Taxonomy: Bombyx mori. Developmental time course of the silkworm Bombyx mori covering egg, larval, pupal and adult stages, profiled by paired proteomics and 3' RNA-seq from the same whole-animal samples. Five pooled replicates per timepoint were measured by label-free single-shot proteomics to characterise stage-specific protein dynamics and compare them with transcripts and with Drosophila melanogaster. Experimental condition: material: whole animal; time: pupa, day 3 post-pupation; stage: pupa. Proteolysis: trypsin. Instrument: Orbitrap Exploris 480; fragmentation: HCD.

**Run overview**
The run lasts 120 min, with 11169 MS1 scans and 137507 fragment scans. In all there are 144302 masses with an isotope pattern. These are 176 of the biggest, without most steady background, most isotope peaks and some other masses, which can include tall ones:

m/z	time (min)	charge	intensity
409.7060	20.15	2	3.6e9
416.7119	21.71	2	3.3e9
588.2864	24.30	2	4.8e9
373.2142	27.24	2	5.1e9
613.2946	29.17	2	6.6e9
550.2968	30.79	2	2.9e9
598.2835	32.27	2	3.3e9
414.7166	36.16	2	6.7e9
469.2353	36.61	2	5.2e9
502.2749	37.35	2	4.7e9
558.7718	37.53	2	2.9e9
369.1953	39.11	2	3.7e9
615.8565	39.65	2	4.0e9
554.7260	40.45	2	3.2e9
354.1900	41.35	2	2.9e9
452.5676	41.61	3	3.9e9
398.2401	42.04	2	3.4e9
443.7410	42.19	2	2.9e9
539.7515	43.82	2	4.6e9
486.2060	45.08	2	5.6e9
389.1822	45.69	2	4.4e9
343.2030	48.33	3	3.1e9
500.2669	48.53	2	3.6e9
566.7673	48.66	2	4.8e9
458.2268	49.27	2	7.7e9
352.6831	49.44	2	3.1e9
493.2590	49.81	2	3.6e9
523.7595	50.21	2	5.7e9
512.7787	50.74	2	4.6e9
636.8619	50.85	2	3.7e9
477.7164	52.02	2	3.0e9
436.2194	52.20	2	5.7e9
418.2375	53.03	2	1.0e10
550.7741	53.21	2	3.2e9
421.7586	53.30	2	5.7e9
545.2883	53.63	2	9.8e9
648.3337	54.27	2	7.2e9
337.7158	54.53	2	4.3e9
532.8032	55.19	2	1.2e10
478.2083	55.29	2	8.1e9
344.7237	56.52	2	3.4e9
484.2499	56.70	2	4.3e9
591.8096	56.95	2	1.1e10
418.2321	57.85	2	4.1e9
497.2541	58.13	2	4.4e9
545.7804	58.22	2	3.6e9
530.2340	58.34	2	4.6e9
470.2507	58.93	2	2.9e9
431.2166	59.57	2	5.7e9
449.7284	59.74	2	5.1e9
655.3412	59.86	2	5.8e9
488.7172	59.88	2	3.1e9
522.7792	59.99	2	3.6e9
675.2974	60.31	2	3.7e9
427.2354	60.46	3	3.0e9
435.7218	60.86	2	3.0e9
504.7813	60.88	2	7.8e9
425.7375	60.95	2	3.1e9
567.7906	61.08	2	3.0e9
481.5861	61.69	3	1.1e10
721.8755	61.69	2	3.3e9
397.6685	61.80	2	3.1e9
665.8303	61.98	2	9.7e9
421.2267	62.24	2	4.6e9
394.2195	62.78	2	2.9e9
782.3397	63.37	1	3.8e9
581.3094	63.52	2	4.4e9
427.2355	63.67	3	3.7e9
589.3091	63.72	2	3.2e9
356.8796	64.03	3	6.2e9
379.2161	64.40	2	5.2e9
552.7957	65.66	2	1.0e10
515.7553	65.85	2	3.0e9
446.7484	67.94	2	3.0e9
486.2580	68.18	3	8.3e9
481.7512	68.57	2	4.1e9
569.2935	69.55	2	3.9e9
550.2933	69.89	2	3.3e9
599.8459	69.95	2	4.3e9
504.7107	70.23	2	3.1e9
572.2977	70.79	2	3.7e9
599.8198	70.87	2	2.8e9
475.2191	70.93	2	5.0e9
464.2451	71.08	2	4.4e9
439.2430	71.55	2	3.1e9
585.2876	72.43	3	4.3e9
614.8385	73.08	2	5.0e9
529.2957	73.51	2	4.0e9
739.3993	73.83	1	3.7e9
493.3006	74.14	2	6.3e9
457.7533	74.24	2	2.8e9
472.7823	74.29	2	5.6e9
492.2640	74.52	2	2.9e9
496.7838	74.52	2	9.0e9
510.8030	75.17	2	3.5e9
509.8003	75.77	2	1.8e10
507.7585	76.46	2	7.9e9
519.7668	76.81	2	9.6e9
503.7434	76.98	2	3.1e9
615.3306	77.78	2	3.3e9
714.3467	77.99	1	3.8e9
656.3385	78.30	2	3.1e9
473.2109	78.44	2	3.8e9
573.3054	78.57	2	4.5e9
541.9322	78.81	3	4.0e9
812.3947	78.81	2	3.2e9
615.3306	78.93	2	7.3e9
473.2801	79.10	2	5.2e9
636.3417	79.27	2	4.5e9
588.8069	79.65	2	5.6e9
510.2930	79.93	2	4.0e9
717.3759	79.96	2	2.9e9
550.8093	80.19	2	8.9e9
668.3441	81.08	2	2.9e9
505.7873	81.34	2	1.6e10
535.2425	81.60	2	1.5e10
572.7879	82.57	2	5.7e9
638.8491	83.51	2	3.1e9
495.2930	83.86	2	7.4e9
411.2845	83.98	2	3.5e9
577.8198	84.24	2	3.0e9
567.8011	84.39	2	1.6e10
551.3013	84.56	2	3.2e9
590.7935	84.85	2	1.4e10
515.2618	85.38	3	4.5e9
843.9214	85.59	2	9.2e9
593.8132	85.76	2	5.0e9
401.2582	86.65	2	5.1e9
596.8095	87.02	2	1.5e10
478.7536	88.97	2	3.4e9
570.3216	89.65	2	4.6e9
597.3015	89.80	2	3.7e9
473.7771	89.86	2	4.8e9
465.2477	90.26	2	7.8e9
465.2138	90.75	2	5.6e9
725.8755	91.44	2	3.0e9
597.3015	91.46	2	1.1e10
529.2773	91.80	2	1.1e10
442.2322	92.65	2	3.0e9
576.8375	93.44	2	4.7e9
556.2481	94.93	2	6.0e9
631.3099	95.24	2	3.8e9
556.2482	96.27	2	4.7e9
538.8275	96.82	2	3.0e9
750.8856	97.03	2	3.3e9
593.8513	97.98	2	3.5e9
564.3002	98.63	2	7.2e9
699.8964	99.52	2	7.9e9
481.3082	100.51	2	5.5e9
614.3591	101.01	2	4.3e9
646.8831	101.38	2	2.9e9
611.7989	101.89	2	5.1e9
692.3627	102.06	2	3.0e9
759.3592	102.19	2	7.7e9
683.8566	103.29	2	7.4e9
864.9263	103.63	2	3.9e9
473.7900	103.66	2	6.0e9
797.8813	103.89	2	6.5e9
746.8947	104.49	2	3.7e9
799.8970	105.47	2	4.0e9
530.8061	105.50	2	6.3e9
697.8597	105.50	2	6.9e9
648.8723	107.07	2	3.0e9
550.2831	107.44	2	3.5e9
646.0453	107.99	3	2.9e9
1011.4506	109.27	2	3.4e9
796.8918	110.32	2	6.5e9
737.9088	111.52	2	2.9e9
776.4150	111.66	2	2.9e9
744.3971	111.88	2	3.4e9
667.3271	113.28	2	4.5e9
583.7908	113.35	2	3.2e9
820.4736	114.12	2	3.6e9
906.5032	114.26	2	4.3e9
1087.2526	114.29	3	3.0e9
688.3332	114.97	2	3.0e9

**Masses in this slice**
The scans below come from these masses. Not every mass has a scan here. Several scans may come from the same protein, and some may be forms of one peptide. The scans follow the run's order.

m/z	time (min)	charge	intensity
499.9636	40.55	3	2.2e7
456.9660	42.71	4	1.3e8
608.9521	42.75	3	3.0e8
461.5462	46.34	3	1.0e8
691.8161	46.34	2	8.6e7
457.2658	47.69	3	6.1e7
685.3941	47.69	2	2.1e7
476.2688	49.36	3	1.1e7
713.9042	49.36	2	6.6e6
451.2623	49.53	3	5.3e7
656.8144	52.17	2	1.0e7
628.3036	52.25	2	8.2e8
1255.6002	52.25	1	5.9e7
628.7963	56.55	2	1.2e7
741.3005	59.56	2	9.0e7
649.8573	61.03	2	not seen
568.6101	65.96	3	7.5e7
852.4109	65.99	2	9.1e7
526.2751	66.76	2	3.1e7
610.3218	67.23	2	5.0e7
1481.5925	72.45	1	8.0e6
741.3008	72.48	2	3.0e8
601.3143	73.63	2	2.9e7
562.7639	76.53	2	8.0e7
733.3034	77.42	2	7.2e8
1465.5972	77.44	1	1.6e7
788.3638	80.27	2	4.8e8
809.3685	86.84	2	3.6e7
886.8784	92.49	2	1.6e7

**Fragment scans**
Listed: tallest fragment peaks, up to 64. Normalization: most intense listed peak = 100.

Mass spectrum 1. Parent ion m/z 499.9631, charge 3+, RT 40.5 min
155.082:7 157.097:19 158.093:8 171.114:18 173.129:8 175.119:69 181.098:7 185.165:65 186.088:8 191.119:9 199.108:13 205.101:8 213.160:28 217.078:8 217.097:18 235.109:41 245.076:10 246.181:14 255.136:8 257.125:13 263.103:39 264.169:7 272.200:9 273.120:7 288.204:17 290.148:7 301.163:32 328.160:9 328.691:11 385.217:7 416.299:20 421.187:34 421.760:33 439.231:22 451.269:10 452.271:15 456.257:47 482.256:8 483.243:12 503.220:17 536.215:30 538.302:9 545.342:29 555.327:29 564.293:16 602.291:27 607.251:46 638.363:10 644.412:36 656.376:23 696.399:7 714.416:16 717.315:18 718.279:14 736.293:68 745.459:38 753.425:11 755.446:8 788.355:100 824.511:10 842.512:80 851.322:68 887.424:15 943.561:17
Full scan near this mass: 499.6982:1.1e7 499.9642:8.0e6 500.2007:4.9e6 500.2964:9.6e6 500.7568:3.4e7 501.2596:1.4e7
Explained peaks: 416.299 -> y3+, 545.342 -> y4+, 644.412 -> y5+, 745.459 -> y6+, 842.512 -> y7+, 421.760 -> y7++, 943.561 -> y8+, 385.217 -> b4+, 456.257 -> b5+, 555.327 -> b6+, 656.376 -> b7+, 328.691 -> b7++, 753.425 -> b8+, 264.169 -> y4-H2O++, 439.231 -> b5-NH3+, 538.302 -> b6-NH3+, 638.363 -> b7-H2O+, 257.125 -> int(AAN), 328.160 -> int(AANA)
Candidate: KAANAVTPTVELRK, probability 99%

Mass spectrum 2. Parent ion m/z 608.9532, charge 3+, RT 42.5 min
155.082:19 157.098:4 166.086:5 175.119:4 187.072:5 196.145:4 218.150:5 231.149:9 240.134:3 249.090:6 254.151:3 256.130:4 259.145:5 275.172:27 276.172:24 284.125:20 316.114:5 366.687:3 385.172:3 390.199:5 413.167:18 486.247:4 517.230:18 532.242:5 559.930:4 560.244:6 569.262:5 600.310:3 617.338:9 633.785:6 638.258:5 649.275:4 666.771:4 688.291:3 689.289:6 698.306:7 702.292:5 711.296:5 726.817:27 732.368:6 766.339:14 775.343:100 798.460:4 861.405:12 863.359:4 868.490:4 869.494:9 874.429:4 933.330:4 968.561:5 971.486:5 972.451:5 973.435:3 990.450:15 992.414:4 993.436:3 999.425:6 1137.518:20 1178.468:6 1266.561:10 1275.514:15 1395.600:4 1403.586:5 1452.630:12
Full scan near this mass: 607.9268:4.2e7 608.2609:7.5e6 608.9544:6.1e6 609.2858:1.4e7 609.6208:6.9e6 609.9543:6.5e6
Explained peaks: 218.150 -> y2+, 275.172 -> y3+, 390.199 -> y4+, 617.338 -> y6+, 732.368 -> y7+, 366.687 -> y7++, 861.405 -> y8+, 990.450 -> y9+, 1137.518 -> y10+, 569.262 -> y10++, 1266.561 -> y11+, 633.785 -> y11++, 1395.600 -> y12+, 698.306 -> y12++, 1452.630 -> y13+, 726.817 -> y13++, 775.343 -> y14++, 517.230 -> y14+++, 559.930 -> y15+++, 276.172 -> b2+, 600.310 -> y6-NH3+, 766.339 -> y14-H2O++, 259.145 -> b2-NH3+, 155.082 -> int(PG), 187.072 -> int(GE), 284.125 -> int(PGE), 316.114 -> int(GEE), 413.167 -> int(PGEE)
Candidate: FKPGEEFEEDRADGAK, probability 99%

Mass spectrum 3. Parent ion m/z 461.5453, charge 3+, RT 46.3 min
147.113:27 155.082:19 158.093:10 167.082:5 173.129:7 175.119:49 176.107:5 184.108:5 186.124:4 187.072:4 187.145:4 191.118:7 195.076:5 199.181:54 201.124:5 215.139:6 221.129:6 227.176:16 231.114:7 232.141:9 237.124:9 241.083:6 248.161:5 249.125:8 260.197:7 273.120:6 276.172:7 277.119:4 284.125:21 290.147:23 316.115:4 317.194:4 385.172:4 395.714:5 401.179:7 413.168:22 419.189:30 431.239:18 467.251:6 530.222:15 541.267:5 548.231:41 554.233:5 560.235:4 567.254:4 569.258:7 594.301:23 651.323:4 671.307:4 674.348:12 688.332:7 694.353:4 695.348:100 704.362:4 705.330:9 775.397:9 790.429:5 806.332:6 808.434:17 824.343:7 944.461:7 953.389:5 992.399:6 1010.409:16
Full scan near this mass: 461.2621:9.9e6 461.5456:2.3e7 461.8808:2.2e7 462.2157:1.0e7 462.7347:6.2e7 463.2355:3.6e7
Relative to scan 2, the neutral mass is about 442.22 Da lighter. Shared peaks include scan 2's b2+. Shifted by that mass: scan 2's y6+ to 175.119 (y1+ here), y7+ to 290.147 (y2+ here), y8+ to 419.189 (y3+ here), y9+ to 548.231 (y4+ here), y11+ to 824.343 (y6+ here).
Explained peaks: 175.119 -> y1+, 290.147 -> y2+, 419.189 -> y3+, 548.231 -> y4+, 824.343 -> y6+, 953.389 -> y7+, 1010.409 -> y8+, 554.233 -> y9++, 276.172 -> b2+, 688.332 -> b6+, 158.093 -> y1-NH3+, 273.120 -> y2-NH3+, 401.179 -> y3-H2O+, 530.222 -> y4-H2O+, 806.332 -> y6-H2O+, 992.399 -> y8-H2O+, 671.307 -> b6-NH3+, 284.125 -> int(PGE), 316.115 -> int(GEE), 413.168 -> int(PGEE), 560.235 -> int(PGEEF)
Candidate: FKPGEEFEEDR, probability 99%
Likely co-fragmented peptide: LLTYNAAR, charge 2, m/z 461.26; its peaks: 227.176 -> b2+, 317.194 -> y3+, 431.239 -> y4+, 594.301 -> y5+, 695.348 -> y6+, 808.434 -> y7+

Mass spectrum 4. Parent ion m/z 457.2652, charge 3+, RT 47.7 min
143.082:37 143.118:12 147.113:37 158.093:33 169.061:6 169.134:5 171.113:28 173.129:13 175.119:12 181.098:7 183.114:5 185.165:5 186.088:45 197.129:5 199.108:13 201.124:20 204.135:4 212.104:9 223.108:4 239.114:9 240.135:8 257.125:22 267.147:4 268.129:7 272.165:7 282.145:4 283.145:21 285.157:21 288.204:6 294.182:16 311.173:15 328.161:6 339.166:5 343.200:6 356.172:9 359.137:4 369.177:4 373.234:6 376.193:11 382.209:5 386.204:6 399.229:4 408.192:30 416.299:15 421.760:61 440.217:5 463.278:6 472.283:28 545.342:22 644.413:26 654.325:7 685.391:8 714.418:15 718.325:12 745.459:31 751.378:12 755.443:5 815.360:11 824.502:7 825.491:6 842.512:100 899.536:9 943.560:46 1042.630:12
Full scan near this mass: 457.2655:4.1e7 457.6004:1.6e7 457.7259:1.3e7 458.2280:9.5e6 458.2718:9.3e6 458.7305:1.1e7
Relative to scan 1, this peptide measures about 128.09 Da lighter. Recurring here: that scan's y3+, y4+, y5+, y6+, y7+, y7++ and y8+. Shifted by that mass: that scan's b4+ to 257.125 (b3+ here), b5+ to 328.161 (b4+ here).
Explained peaks: 147.113 -> y1+, 416.299 -> y3+, 545.342 -> y4+, 644.413 -> y5+, 745.459 -> y6+, 373.234 -> y6++, 842.512 -> y7+, 421.760 -> y7++, 943.560 -> y8+, 472.283 -> y8++, 1042.630 -> y9+, 143.082 -> b2+, 257.125 -> b3+, 328.161 -> b4+, 824.502 -> y7-H2O+, 825.491 -> y7-NH3+, 463.278 -> y8-H2O++, 239.114 -> b3-H2O+, 143.118 -> int(AV-CO), 158.093 -> int(AN-CO), 171.113 -> int(AV), 173.129 -> int(VT-CO), 181.098 -> int(TP-H2O), 183.114 -> int(VT-H2O), 186.088 -> int(AN), 199.108 -> int(TP), 201.124 -> int(VT), 285.157 -> int(NAV), 386.204 -> int(NAVT)
Candidate: AANAVTPTVELRK, probability 99%

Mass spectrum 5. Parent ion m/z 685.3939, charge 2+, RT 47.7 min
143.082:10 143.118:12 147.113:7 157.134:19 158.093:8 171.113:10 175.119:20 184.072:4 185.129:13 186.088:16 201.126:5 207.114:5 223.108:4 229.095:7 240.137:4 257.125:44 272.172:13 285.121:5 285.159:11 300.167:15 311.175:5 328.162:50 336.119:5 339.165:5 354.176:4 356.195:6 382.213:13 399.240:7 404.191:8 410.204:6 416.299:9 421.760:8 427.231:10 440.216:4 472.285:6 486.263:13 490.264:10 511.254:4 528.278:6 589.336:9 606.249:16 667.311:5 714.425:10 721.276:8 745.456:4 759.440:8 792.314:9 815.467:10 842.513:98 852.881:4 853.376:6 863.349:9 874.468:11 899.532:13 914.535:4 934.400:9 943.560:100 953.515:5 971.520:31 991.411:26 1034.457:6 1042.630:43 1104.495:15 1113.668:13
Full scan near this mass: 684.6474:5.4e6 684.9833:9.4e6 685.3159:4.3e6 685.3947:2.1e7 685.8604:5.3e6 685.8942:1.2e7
The same neutral mass as scan 4, in a different charge state and at about the same time. Recurring here: scan 4's y1+, y3+, y6+, y7+, y7++, y8+, y8++ and y9+.
Explained peaks: 147.113 -> y1+, 416.299 -> y3+, 745.456 -> y6+, 842.513 -> y7+, 421.760 -> y7++, 943.560 -> y8+, 472.285 -> y8++, 1042.630 -> y9+, 1113.668 -> y10+, 143.082 -> b2+, 257.125 -> b3+, 328.162 -> b4+, 427.231 -> b5+, 528.278 -> b6+, 410.204 -> b5-NH3+, 511.254 -> b6-NH3+, 300.167 -> a4+, 143.118 -> int(AV-CO), 158.093 -> int(AN-CO), 171.113 -> int(AV), 186.088 -> int(AN), 201.126 -> int(VT), 285.159 -> int(NAV), 356.195 -> int(ANAV)
Candidate: AANAVTPTVELRK, probability 99%

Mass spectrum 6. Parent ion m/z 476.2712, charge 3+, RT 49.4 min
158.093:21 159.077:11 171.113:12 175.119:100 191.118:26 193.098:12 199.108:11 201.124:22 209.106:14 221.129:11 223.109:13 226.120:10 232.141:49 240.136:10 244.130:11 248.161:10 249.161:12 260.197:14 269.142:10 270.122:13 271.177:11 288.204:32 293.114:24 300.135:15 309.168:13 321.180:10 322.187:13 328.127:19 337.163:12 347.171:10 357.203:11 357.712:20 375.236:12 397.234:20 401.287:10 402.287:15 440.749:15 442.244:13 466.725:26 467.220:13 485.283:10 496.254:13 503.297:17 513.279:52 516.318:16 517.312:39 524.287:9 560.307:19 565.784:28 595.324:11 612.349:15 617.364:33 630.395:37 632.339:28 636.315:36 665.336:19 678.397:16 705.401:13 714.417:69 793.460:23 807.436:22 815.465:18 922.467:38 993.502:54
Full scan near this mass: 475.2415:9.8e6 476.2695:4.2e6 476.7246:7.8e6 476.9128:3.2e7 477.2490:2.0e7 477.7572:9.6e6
Explained peaks: 175.119 -> y1+, 288.204 -> y2+, 516.318 -> y4+, 617.364 -> y5+, 714.417 -> y6+, 357.712 -> y6++, 815.465 -> y7+, 442.244 -> b4+, 513.279 -> b5+, 612.349 -> b6+, 357.203 -> b7++, 158.093 -> y1-NH3+, 271.177 -> y2-NH3+, 240.136 -> b2-NH3+, 496.254 -> b5-NH3+, 595.324 -> b6-NH3+, 485.283 -> a5+
Candidate: [+57.0215]-KAANAVTPTVELR, probability 45%; alternatively K[+57.0215]AANAVTPTVELR, probability 30%; alternatively none of these, probability 25%

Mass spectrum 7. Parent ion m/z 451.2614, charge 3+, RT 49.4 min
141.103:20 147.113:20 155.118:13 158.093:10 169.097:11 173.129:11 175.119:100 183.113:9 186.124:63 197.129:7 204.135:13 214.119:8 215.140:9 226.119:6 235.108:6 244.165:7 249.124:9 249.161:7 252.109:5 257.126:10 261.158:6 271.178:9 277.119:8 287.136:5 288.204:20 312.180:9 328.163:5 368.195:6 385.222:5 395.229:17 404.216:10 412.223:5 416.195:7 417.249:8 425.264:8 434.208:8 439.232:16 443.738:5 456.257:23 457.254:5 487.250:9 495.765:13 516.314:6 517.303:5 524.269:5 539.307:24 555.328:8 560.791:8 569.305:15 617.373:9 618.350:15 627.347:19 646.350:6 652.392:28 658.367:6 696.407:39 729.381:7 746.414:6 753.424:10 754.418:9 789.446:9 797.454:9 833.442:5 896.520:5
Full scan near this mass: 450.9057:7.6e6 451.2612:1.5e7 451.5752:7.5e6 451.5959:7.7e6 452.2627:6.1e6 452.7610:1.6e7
Relative to scan 1, this peptide measures about 146.11 Da lighter. The peaks in common include scan 1's b4+, b5+, b6+ and b8+. Shifted by that mass: scan 1's y7+ to 696.407 (y6+ here), y8+ to 797.454 (y7+ here).
Explained peaks: 175.119 -> y1+, 288.204 -> y2+, 417.249 -> y3+, 516.314 -> y4+, 696.407 -> y6+, 797.454 -> y7+, 896.520 -> y8+, 271.178 -> b3+, 385.222 -> b4+, 456.257 -> b5+, 555.328 -> b6+, 753.424 -> b8+, 158.093 -> y1-NH3+, 183.113 -> b2-NH3+, 368.195 -> b4-NH3+, 439.232 -> b5-NH3+, 524.269 -> b11-NH3++, 257.126 -> int(AAN), 328.163 -> int(AANA)
Candidate: KAANAVTPT[-18.0106]VELR, probability 80%; alternatively none of these, probability 20%

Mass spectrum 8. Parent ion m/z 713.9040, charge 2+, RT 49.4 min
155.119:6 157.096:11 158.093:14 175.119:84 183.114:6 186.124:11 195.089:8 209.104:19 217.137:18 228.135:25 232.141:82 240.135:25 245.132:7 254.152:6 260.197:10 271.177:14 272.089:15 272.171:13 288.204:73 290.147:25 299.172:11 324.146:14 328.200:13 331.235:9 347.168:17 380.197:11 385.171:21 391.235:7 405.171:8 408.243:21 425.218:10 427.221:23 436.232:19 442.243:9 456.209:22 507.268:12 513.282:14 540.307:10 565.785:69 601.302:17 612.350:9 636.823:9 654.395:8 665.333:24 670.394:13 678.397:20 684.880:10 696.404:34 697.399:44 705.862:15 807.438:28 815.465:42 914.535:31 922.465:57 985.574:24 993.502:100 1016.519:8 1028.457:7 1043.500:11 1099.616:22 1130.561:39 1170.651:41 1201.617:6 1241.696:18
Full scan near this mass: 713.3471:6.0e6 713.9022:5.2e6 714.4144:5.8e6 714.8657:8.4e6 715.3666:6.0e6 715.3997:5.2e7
Explained peaks: 175.119 -> y1+, 288.204 -> y2+, 815.465 -> y7+, 914.535 -> y8+, 985.574 -> y9+, 1099.616 -> y10+, 1170.651 -> y11+, 1241.696 -> y12+, 186.124 -> b1+, 328.200 -> b3+, 442.243 -> b4+, 513.282 -> b5+, 612.350 -> b6+, 158.093 -> y1-NH3+, 271.177 -> y2-NH3+, 696.404 -> y6-H2O+, 697.399 -> y6-NH3+, 240.135 -> b2-NH3+, 425.218 -> b4-NH3+, 427.221 -> int(PTVE), 540.307 -> int(PTVEL)
Candidate: [+57.0215]-KAANAVTPTVELR, probability 50%; alternatively K[+57.0215]AANAVTPTVELR, probability 40%

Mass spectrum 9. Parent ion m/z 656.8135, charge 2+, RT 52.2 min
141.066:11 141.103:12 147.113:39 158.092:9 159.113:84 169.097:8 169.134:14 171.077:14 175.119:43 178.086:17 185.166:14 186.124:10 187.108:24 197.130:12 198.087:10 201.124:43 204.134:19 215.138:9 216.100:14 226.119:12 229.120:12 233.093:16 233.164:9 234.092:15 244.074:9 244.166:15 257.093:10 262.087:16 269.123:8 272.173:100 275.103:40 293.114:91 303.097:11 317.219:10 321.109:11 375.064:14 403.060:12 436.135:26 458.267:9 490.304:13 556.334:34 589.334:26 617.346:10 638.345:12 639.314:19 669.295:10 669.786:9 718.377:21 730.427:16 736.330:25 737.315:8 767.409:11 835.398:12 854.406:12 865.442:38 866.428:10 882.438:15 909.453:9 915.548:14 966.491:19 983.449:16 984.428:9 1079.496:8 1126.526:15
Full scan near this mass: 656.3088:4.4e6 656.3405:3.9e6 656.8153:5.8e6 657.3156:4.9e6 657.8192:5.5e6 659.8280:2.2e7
Explained peaks: none
Candidate: unidentified

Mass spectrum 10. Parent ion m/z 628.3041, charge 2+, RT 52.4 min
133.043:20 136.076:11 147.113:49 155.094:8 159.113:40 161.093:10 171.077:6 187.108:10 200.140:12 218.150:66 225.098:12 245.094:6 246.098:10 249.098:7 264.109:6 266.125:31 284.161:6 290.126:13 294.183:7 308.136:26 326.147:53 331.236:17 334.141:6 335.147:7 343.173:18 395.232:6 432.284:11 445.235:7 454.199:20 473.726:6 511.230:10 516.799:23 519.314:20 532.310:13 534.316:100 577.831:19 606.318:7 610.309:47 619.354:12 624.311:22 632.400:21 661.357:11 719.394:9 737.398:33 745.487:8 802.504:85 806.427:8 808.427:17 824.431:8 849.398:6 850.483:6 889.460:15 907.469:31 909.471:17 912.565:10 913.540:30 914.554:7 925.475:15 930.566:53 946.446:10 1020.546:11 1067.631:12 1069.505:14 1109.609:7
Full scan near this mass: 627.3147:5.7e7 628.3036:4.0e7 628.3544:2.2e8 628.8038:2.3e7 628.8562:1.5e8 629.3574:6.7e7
Explained peaks: 147.113 -> y1+, 532.310 -> y5+, 661.357 -> y6+, 808.427 -> y7+, 909.471 -> y8+, 1069.505 -> y9+, 187.108 -> b2+, 159.113 -> a2+, 133.043 -> imm. C(cam)
Candidate: SVC[+57.0215]TFEGNTLK, probability 90%
Likely co-fragmented peptide: TSHQGLLSTIAK, charge 2, m/z 628.36; its peaks: 218.150 -> y2+, 326.147 -> b3+, 331.236 -> y3+, 432.284 -> y4+, 511.230 -> b5+, 519.314 -> y5+, 624.311 -> b6+, 632.400 -> y6+, 737.398 -> b7+, 745.487 -> y7+, 802.504 -> y8+, 824.431 -> b8+, 925.475 -> b9+, 930.566 -> y9+, 1067.631 -> y10+

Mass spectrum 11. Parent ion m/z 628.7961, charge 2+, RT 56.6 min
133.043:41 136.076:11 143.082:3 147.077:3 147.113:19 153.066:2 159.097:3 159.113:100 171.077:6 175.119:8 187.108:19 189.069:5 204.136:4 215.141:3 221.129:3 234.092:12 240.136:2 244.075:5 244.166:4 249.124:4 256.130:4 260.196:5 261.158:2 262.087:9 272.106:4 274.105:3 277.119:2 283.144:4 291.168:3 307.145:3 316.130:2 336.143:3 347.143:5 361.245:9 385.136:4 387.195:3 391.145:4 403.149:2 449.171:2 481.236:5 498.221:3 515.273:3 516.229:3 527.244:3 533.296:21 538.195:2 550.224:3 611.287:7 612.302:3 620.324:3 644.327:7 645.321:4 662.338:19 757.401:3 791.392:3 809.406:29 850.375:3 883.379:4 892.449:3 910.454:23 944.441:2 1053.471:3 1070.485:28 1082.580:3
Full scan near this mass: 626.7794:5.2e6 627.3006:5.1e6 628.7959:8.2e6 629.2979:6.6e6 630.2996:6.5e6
Compared with scan 10, this peptide measures about 0.98 Da heavier. The peaks in common include scan 10's b2+ and y1+. Moved by the same mass: scan 10's y5+ to 533.296, y6+ to 662.338, y7+ to 809.406, y8+ to 910.454, y9+ to 1070.485.
Explained peaks: 147.113 -> y1+, 260.196 -> y2+, 361.245 -> y3+, 533.296 -> y5+, 662.338 -> y6+, 809.406 -> y7+, 910.454 -> y8+, 1070.485 -> y9+, 187.108 -> b2+, 347.143 -> b3+, 644.327 -> y6-H2O+, 791.392 -> y7-H2O+, 892.449 -> y8-H2O+, 159.113 -> a2+, 215.141 -> int(TL), 221.129 -> int(TF-CO), 234.092 -> int(C[+57.0215]T-CO), 244.075 -> int(C[+57.0215]T-H2O), 249.124 -> int(TF), 262.087 -> int(C[+57.0215]T), 274.105 -> int(GN[+0.9840]T), 277.119 -> int(FE), 403.149 -> int(EGN[+0.9840]T), 449.171 -> int(FEGN[+0.9840]), 538.195 -> int(C[+57.0215]TFE), 133.043 -> imm. C(cam)
Candidate: SVC[+57.0215]TFEGN[+0.9840]TLK, probability 98%

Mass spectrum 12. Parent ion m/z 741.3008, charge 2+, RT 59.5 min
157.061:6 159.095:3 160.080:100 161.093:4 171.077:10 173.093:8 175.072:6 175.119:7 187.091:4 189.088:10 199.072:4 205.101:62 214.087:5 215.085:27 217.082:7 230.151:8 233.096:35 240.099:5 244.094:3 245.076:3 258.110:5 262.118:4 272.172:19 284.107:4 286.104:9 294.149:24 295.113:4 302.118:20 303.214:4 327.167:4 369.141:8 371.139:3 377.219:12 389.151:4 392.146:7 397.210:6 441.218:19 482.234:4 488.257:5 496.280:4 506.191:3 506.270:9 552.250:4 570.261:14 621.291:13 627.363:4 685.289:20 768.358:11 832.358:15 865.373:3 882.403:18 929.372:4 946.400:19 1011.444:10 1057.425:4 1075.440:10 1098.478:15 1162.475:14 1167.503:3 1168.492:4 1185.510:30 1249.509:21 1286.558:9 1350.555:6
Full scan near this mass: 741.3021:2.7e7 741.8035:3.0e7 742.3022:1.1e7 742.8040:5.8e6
Explained peaks: 294.149 -> y2+, 441.218 -> y3+, 570.261 -> y4+, 685.289 -> y5+, 832.358 -> y6+, 946.400 -> y7+, 1075.440 -> y8+, 1162.475 -> y9+, 1249.509 -> y10+, 1350.555 -> y11+, 233.096 -> b2+, 230.151 -> y2-CH4SO+, 377.219 -> y3-CH4SO+, 552.250 -> y4-H2O+, 621.291 -> y5-CH4SO+, 768.358 -> y6-CH4SO+, 882.403 -> y7-CH4SO+, 929.372 -> y7-NH3+, 1011.444 -> y8-CH4SO+, 1057.425 -> y8-H2O+, 1098.478 -> y9-CH4SO+, 1185.510 -> y10-CH4SO+, 1286.558 -> y11-CH4SO+, 215.085 -> b2-H2O+, 302.118 -> b3-H2O+, 389.151 -> b4-H2O+, 205.101 -> a2+, 157.061 -> int(SS-H2O), 161.093 -> int(TS-CO), 171.077 -> int(TS-H2O), 175.072 -> int(SS), 189.088 -> int(TS), 199.072 -> int(SE-H2O), 217.082 -> int(SE), 244.094 -> int(EN), 245.076 -> int(DE), 262.118 -> int(NF), 295.113 -> int(FM[+15.9949]), 392.146 -> int(FDE), 506.191 -> int(ENFD)
Candidate: MTSSENFDEFM[+15.9949]K, probability 99%

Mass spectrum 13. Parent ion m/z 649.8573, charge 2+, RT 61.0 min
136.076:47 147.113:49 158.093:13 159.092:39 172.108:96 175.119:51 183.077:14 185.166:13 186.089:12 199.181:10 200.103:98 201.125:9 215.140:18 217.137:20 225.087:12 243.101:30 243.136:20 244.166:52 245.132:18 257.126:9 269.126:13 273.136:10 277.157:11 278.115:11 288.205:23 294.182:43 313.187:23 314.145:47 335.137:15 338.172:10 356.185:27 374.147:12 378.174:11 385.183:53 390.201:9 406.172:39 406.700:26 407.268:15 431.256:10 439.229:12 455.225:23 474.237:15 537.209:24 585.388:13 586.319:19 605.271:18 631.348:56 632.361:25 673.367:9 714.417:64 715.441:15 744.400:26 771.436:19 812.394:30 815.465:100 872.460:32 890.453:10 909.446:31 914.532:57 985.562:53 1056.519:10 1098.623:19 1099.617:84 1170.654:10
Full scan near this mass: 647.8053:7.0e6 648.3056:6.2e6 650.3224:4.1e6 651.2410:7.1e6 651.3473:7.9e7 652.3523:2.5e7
Explained peaks: 175.119 -> y1+, 288.205 -> y2+, 714.417 -> y6+, 815.465 -> y7+, 914.532 -> y8+, 985.562 -> y9+, 1099.617 -> y10+, 1170.654 -> y11+, 200.103 -> b2+, 314.145 -> b3+, 385.183 -> b4+, 158.093 -> y1-NH3+, 172.108 -> a2+, 186.089 -> int(AN), 201.125 -> int(VT), 215.140 -> int(EL-CO), 243.136 -> int(EL), 257.126 -> int(ANA)
Candidate: [+57.0215]-AANAVTPTVELR, probability 85%; alternatively none of these, probability 15%

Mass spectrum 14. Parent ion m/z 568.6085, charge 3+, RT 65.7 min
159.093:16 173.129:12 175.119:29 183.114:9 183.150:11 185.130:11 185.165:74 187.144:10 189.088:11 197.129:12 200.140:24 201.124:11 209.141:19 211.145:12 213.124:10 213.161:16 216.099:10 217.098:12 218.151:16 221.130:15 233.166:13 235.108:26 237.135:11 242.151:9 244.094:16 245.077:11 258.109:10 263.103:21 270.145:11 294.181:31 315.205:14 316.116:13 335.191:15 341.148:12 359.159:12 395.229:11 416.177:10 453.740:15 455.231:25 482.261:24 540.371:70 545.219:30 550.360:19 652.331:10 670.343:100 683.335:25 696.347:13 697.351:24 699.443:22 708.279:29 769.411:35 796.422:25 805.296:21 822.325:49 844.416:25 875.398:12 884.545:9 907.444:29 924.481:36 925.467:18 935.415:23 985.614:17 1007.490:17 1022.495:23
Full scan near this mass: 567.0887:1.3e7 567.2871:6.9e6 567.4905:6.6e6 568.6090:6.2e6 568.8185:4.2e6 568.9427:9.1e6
Explained peaks: 294.181 -> y2+, 395.229 -> y3+, 482.261 -> y4+, 670.343 -> y6+, 769.411 -> y7+, 416.177 -> b4+, 545.219 -> b5+, 708.279 -> b6+, 822.325 -> b7+, 935.415 -> b8+, 652.331 -> y6-H2O+, 805.296 -> b7-NH3+
Candidate: KDGDEYNLVTSSTFK, probability 99%
Likely co-fragmented peptide: VIQINSFSTK, charge 2, m/z 568.82; its peaks: 213.161 -> b2+, 335.191 -> y3+, 683.335 -> y6+, 796.422 -> y7+, 924.481 -> y8+

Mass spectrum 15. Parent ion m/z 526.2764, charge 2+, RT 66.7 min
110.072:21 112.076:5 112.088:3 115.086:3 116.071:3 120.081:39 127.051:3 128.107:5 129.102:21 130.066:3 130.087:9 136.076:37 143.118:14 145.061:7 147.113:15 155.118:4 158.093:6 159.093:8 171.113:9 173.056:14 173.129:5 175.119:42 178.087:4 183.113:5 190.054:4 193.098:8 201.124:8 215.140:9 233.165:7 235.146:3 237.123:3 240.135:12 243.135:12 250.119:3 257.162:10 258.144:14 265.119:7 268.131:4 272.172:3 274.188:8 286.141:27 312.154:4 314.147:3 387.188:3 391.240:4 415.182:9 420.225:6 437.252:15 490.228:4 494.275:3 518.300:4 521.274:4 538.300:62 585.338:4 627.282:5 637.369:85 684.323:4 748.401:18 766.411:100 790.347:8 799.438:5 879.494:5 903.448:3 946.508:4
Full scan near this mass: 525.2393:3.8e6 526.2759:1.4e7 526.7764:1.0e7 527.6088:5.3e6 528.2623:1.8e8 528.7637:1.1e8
Explained peaks: 175.119 -> y1+, 274.188 -> y2+, 437.252 -> y3+, 538.300 -> y4+, 637.369 -> y5+, 766.411 -> y6+, 879.494 -> y7+, 173.056 -> b2+, 286.141 -> b3+, 415.182 -> b4+, 158.093 -> y1-NH3+, 257.162 -> y2-NH3+, 420.225 -> y3-NH3+, 521.274 -> y4-NH3+, 748.401 -> y6-H2O+, 268.131 -> b3-H2O+, 145.061 -> a2+, 258.144 -> a3+, 387.188 -> a4+, 143.118 -> int(GL-CO), 171.113 -> int(GL), 173.129 -> int(VT-CO), 183.113 -> int(VT-H2O), 201.124 -> int(VT), 215.140 -> int(LE-CO), 237.123 -> int(TY-CO), 243.135 -> int(LE), 265.119 -> int(TY), 112.088 -> imm. R-NH3, 136.076 -> imm. Y
Candidate: DGLEVTYVR, probability 99%

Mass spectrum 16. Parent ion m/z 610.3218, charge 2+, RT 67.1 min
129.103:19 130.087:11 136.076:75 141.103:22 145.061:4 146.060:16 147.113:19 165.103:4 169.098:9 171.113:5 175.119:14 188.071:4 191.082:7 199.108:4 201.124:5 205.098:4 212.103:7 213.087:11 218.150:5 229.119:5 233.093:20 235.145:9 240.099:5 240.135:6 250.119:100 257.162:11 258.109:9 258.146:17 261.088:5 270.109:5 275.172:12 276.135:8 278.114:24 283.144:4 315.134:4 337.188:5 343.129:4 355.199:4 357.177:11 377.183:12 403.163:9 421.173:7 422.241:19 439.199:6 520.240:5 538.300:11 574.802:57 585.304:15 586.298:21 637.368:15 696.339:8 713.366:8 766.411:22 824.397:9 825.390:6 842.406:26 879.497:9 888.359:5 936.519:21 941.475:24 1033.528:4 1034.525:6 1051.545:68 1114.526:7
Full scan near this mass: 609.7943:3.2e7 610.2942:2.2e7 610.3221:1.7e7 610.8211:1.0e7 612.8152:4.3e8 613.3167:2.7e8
Relative to scan 15, this peptide measures about 168.09 Da heavier. Recurring here: scan 15's y1+, y4+, y5+, y6+ and y7+.
Explained peaks: 175.119 -> y1+, 538.300 -> y4+, 637.368 -> y5+, 766.411 -> y6+, 879.497 -> y7+, 936.519 -> y8+, 1051.545 -> y9+, 574.802 -> y10++, 169.098 -> b2+, 257.162 -> y2-NH3+, 1033.528 -> y9-H2O+, 1034.525 -> y9-NH3+, 141.103 -> a2+, 270.109 -> int(PDG), 136.076 -> imm. Y
Candidate: APDGLEVTYVR, probability 99%
Likely co-fragmented peptide: NYVEQYFQK, charge 2, m/z 609.80; its peaks: 147.113 -> y1+, 275.172 -> y2+, 278.114 -> b2+, 377.183 -> b3+, 422.241 -> y3+, 585.304 -> y4+, 713.366 -> y5+, 842.406 -> y6+, 941.475 -> y7+

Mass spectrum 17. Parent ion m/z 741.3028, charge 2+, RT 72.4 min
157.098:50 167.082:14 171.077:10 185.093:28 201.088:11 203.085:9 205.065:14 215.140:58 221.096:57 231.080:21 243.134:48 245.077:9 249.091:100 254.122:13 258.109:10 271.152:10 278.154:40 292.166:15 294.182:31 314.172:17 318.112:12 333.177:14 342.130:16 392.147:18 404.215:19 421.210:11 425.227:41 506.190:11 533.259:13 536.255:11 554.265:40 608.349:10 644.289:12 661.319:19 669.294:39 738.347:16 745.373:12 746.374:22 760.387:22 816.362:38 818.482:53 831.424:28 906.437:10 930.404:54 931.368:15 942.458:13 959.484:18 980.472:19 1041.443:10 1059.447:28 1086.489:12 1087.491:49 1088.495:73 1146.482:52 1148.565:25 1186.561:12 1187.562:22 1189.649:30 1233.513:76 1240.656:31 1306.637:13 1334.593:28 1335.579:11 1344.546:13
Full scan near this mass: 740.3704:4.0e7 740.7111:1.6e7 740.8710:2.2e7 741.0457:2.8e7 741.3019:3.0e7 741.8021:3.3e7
Explained peaks: 278.154 -> y2+, 425.227 -> y3+, 554.265 -> y4+, 669.294 -> y5+, 816.362 -> y6+, 930.404 -> y7+, 1059.447 -> y8+, 1146.482 -> y9+, 1233.513 -> y10+, 249.091 -> b2+, 536.255 -> y4-H2O+, 1041.443 -> y8-H2O+, 185.093 -> b2-CH4SO+, 231.080 -> b2-H2O+, 318.112 -> b3-H2O+, 221.096 -> a2+, 392.147 -> int(FDE), 506.190 -> int(ENFD)
Candidate: M[+15.9949]TSSENFDEFMK, probability 99%
Likely co-fragmented peptide: YKEELPLYQGLK, charge 2, m/z 740.91; its peaks: 292.166 -> b2+, 421.210 -> b3+, 760.387 -> b6+, 818.482 -> y7+, 1189.649 -> y10+

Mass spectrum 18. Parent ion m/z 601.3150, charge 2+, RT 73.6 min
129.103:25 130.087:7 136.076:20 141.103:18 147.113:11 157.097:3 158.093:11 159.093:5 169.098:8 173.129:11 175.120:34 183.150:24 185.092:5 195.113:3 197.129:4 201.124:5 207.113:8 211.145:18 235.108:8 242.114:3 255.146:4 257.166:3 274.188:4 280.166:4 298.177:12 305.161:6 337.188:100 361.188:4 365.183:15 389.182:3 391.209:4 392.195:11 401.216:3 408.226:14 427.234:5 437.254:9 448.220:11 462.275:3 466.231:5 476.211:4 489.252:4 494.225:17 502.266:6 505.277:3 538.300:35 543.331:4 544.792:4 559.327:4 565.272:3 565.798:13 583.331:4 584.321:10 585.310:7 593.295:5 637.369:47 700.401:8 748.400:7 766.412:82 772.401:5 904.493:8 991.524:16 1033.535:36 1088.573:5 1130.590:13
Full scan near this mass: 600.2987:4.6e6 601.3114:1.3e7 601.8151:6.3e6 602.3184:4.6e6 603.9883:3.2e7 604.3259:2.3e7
Relative to scan 16, this peptide measures about 18.01 Da lighter. Recurring here: that scan's b2+, y1+, y4+, y5+ and y6+. Shifted by that mass, divided by the ion's charge: that scan's y9+ to 1033.535, y10++ to 565.798.
Explained peaks: 175.120 -> y1+, 274.188 -> y2+, 437.254 -> y3+, 538.300 -> y4+, 637.369 -> y5+, 766.412 -> y6+, 1033.535 -> y9+, 1130.590 -> y10+, 565.798 -> y10++, 169.098 -> b2+, 158.093 -> y1-NH3+, 748.400 -> y6-H2O+, 141.103 -> a2+, 173.129 -> int(VT-CO), 201.124 -> int(VT), 365.183 -> int(PD[-18.0106]GL), 494.225 -> int(PD[-18.0106]GLE), 593.295 -> int(PD[-18.0106]GLEV), 136.076 -> imm. Y
Candidate: APD[-18.0106]GLEVTYVR, probability 85%; alternatively none of these, probability 15%

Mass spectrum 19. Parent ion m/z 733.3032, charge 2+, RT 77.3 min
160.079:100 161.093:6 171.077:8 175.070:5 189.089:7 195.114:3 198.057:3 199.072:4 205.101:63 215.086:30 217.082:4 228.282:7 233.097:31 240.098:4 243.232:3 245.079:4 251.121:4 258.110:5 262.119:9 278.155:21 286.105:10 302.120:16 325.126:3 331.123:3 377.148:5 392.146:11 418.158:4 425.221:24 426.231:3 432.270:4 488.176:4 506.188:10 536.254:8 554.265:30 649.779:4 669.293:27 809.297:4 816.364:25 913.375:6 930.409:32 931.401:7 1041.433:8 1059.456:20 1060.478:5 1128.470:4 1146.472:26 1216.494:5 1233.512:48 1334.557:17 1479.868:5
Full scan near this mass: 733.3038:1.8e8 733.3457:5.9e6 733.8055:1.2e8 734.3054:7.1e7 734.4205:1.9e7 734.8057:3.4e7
Relative to scan 12, this peptide measures about 16.00 Da lighter. The peaks in common include that scan's b2+. Moved by the same mass: that scan's y2+ to 278.155, y3+ to 425.221, y4+ to 554.265, y5+ to 669.293, y6+ to 816.364.
Explained peaks: 278.155 -> y2+, 425.221 -> y3+, 554.265 -> y4+, 669.293 -> y5+, 816.364 -> y6+, 930.409 -> y7+, 1059.456 -> y8+, 1146.472 -> y9+, 1233.512 -> y10+, 1334.557 -> y11+, 233.097 -> b2+, 536.254 -> y4-H2O+, 913.375 -> y7-NH3+, 1041.433 -> y8-H2O+, 1128.470 -> y9-H2O+, 1216.494 -> y10-NH3+, 215.086 -> b2-H2O+, 302.120 -> b3-H2O+, 205.101 -> a2+, 161.093 -> int(TS-CO), 171.077 -> int(TS-H2O), 175.070 -> int(SS), 189.089 -> int(TS), 199.072 -> int(SE-H2O), 217.082 -> int(SE), 245.079 -> int(DE), 262.119 -> int(NF), 331.123 -> int(SEN), 377.148 -> int(NFD), 392.146 -> int(FDE), 418.158 -> int(SSEN), 506.188 -> int(ENFD)
Candidate: MTSSENFDEFMK, probability 99%

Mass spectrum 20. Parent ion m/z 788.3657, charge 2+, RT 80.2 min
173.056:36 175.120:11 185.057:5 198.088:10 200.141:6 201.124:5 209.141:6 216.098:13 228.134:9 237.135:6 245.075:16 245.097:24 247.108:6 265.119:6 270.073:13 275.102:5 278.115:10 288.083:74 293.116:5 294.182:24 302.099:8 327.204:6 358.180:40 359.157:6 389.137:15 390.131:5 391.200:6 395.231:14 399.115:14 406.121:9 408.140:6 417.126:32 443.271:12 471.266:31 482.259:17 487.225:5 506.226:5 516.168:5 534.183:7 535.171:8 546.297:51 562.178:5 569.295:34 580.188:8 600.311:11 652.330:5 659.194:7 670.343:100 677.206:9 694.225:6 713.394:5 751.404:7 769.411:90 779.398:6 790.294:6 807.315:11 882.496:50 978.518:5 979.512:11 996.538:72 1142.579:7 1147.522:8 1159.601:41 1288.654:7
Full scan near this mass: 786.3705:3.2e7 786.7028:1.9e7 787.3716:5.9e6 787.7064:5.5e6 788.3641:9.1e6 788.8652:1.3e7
Compared with scan 14, the neutral mass is about 128.09 Da lighter. Shared peaks include scan 14's y2+, y3+, y4+, y6+ and y7+. Shifted by that mass: that scan's b4+ to 288.083 (b3+ here), b5+ to 417.126 (b4+ here), b6+ to 580.188 (b5+ here), b8+ to 807.315 (b7+ here).
Explained peaks: 294.182 -> y2+, 395.231 -> y3+, 482.259 -> y4+, 569.295 -> y5+, 670.343 -> y6+, 769.411 -> y7+, 882.496 -> y8+, 996.538 -> y9+, 1159.601 -> y10+, 1288.654 -> y11+, 173.056 -> b2+, 288.083 -> b3+, 417.126 -> b4+, 580.188 -> b5+, 807.315 -> b7+, 652.330 -> y6-H2O+, 751.404 -> y7-H2O+, 979.512 -> y9-NH3+, 1142.579 -> y10-NH3+, 270.073 -> b3-H2O+, 399.115 -> b4-H2O+, 562.178 -> b5-H2O+, 677.206 -> b6-NH3+, 790.294 -> b7-NH3+, 200.141 -> int(NL-CO), 201.124 -> int(VT), 228.134 -> int(NL), 265.119 -> int(EY-CO), 275.102 -> int(EY-H2O), 278.115 -> int(YN), 293.116 -> int(EY), 302.099 -> int(GDE), 327.204 -> int(NLV), 390.131 -> int(DEY-H2O), 391.200 -> int(YNL), 408.140 -> int(DEY)
Candidate: DGDEYNLVTSSTFK, probability 99%

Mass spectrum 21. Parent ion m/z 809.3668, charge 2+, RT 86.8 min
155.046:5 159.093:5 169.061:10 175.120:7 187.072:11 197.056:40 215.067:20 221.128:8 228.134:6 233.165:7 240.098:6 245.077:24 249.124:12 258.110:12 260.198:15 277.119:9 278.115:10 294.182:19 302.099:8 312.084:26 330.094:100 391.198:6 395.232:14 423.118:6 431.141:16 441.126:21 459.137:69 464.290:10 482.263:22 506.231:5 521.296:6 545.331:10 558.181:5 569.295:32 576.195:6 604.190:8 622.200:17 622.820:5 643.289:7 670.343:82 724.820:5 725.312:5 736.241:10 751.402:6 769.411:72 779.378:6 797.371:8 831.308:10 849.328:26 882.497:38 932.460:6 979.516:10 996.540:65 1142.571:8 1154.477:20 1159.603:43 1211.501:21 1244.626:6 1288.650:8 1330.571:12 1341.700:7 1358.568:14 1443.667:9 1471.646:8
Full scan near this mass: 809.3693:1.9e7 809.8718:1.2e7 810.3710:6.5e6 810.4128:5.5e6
Against scan 20, this peptide measures about 42.00 Da heavier. The peaks in common include scan 20's y4+, y5+, y6+, y7+, y8+, y9+, y10+ and y11+. Shifted by that mass: that scan's b3+ to 330.094, b4+ to 459.137, b5+ to 622.200, b7+ to 849.328.
Explained peaks: 294.182 -> y2+, 395.232 -> y3+, 482.263 -> y4+, 569.295 -> y5+, 670.343 -> y6+, 769.411 -> y7+, 882.497 -> y8+, 996.540 -> y9+, 1159.603 -> y10+, 1288.650 -> y11+, 215.067 -> b2+, 330.094 -> b3+, 459.137 -> b4+, 622.200 -> b5+, 736.241 -> b6+, 849.328 -> b7+, 751.402 -> y7-H2O+, 979.516 -> y9-NH3+, 1142.571 -> y10-NH3+, 1443.667 -> y13-NH3+, 197.056 -> b2-H2O+, 312.084 -> b3-H2O+, 441.126 -> b4-H2O+, 604.190 -> b5-H2O+, 187.072 -> a2+, 302.099 -> a3+, 431.141 -> a4+, 221.128 -> int(TF-CO), 228.134 -> int(NL), 245.077 -> int(DE), 249.124 -> int(TF), 278.115 -> int(YN), 391.198 -> int(YNL)
Candidate: [+42.0106]-DGDEYNLVTSSTFK, probability 85%; alternatively none of these, probability 15%

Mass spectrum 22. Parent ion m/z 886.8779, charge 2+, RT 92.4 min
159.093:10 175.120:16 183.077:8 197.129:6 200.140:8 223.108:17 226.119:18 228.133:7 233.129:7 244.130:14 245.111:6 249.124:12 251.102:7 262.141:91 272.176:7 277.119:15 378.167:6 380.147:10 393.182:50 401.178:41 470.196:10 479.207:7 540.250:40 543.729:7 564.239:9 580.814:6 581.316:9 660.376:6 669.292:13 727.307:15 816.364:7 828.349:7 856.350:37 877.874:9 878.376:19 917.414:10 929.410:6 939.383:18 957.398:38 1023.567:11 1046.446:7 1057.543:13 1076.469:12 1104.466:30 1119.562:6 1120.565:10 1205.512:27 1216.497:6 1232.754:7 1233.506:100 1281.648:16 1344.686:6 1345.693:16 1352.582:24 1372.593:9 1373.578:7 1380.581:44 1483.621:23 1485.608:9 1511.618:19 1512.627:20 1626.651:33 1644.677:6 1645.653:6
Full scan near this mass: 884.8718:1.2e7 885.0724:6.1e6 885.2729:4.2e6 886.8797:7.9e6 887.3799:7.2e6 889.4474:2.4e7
Explained peaks: none
Candidate: no peptide assigned

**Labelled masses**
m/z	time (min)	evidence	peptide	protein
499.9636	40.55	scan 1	KAANAVTPTVELRK	BmFABP1
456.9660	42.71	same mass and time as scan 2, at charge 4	FKPGEEFEEDRADGAK	BmFABP1
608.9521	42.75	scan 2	FKPGEEFEEDRADGAK	BmFABP1
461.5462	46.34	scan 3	FKPGEEFEEDR	BmFABP1
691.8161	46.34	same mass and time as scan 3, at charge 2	FKPGEEFEEDR	BmFABP1
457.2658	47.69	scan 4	AANAVTPTVELRK	BmFABP1
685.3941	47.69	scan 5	AANAVTPTVELRK	BmFABP1
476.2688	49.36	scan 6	[+57.0215]-KAANAVTPTVELR (only a guess)	BmFABP1, if the peptide is right
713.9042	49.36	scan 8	[+57.0215]-KAANAVTPTVELR (site uncertain)	BmFABP1
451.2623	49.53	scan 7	KAANAVTPT[-18.0106]VELR (uncertain)	BmFABP1, if the peptide is right
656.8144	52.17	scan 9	unknown	-
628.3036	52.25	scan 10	SVC[+57.0215]TFEGNTLK	BmFABP1
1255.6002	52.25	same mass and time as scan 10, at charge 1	SVC[+57.0215]TFEGNTLK	BmFABP1
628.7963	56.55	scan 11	SVC[+57.0215]TFEGN[+0.9840]TLK	BmFABP1
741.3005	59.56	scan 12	MTSSENFDEFM[+15.9949]K	BmFABP1
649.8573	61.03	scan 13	[+57.0215]-AANAVTPTVELR	BmFABP1
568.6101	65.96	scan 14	KDGDEYNLVTSSTFK	BmFABP1
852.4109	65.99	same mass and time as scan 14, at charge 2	KDGDEYNLVTSSTFK	BmFABP1
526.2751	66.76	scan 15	DGLEVTYVR	BmFABP1
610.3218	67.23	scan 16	APDGLEVTYVR	BmFABP1
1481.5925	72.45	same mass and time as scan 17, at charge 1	M[+15.9949]TSSENFDEFMK	BmFABP1
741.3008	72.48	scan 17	M[+15.9949]TSSENFDEFMK	BmFABP1
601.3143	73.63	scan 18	APD[-18.0106]GLEVTYVR	BmFABP1
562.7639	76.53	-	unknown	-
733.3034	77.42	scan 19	MTSSENFDEFMK	BmFABP1
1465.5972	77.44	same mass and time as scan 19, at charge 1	MTSSENFDEFMK	BmFABP1
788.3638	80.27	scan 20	DGDEYNLVTSSTFK	BmFABP1
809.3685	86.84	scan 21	[+42.0106]-DGDEYNLVTSSTFK	BmFABP1
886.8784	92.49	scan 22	unknown	-

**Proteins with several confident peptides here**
- Scans 1, 2, 3, 4, 5, 8, 10, 11, 12, 13, 14, 15, 16, 17, 18, 19, 20 and 21: 12 peptides of Fatty acid-binding protein, muscle (BmFABP1, Q2QEH2). These scans cover residues 10-21, 31-58, 64-79, 82-92 and 97-107 of its 132 residues. Scans 6 and 7 may belong here too.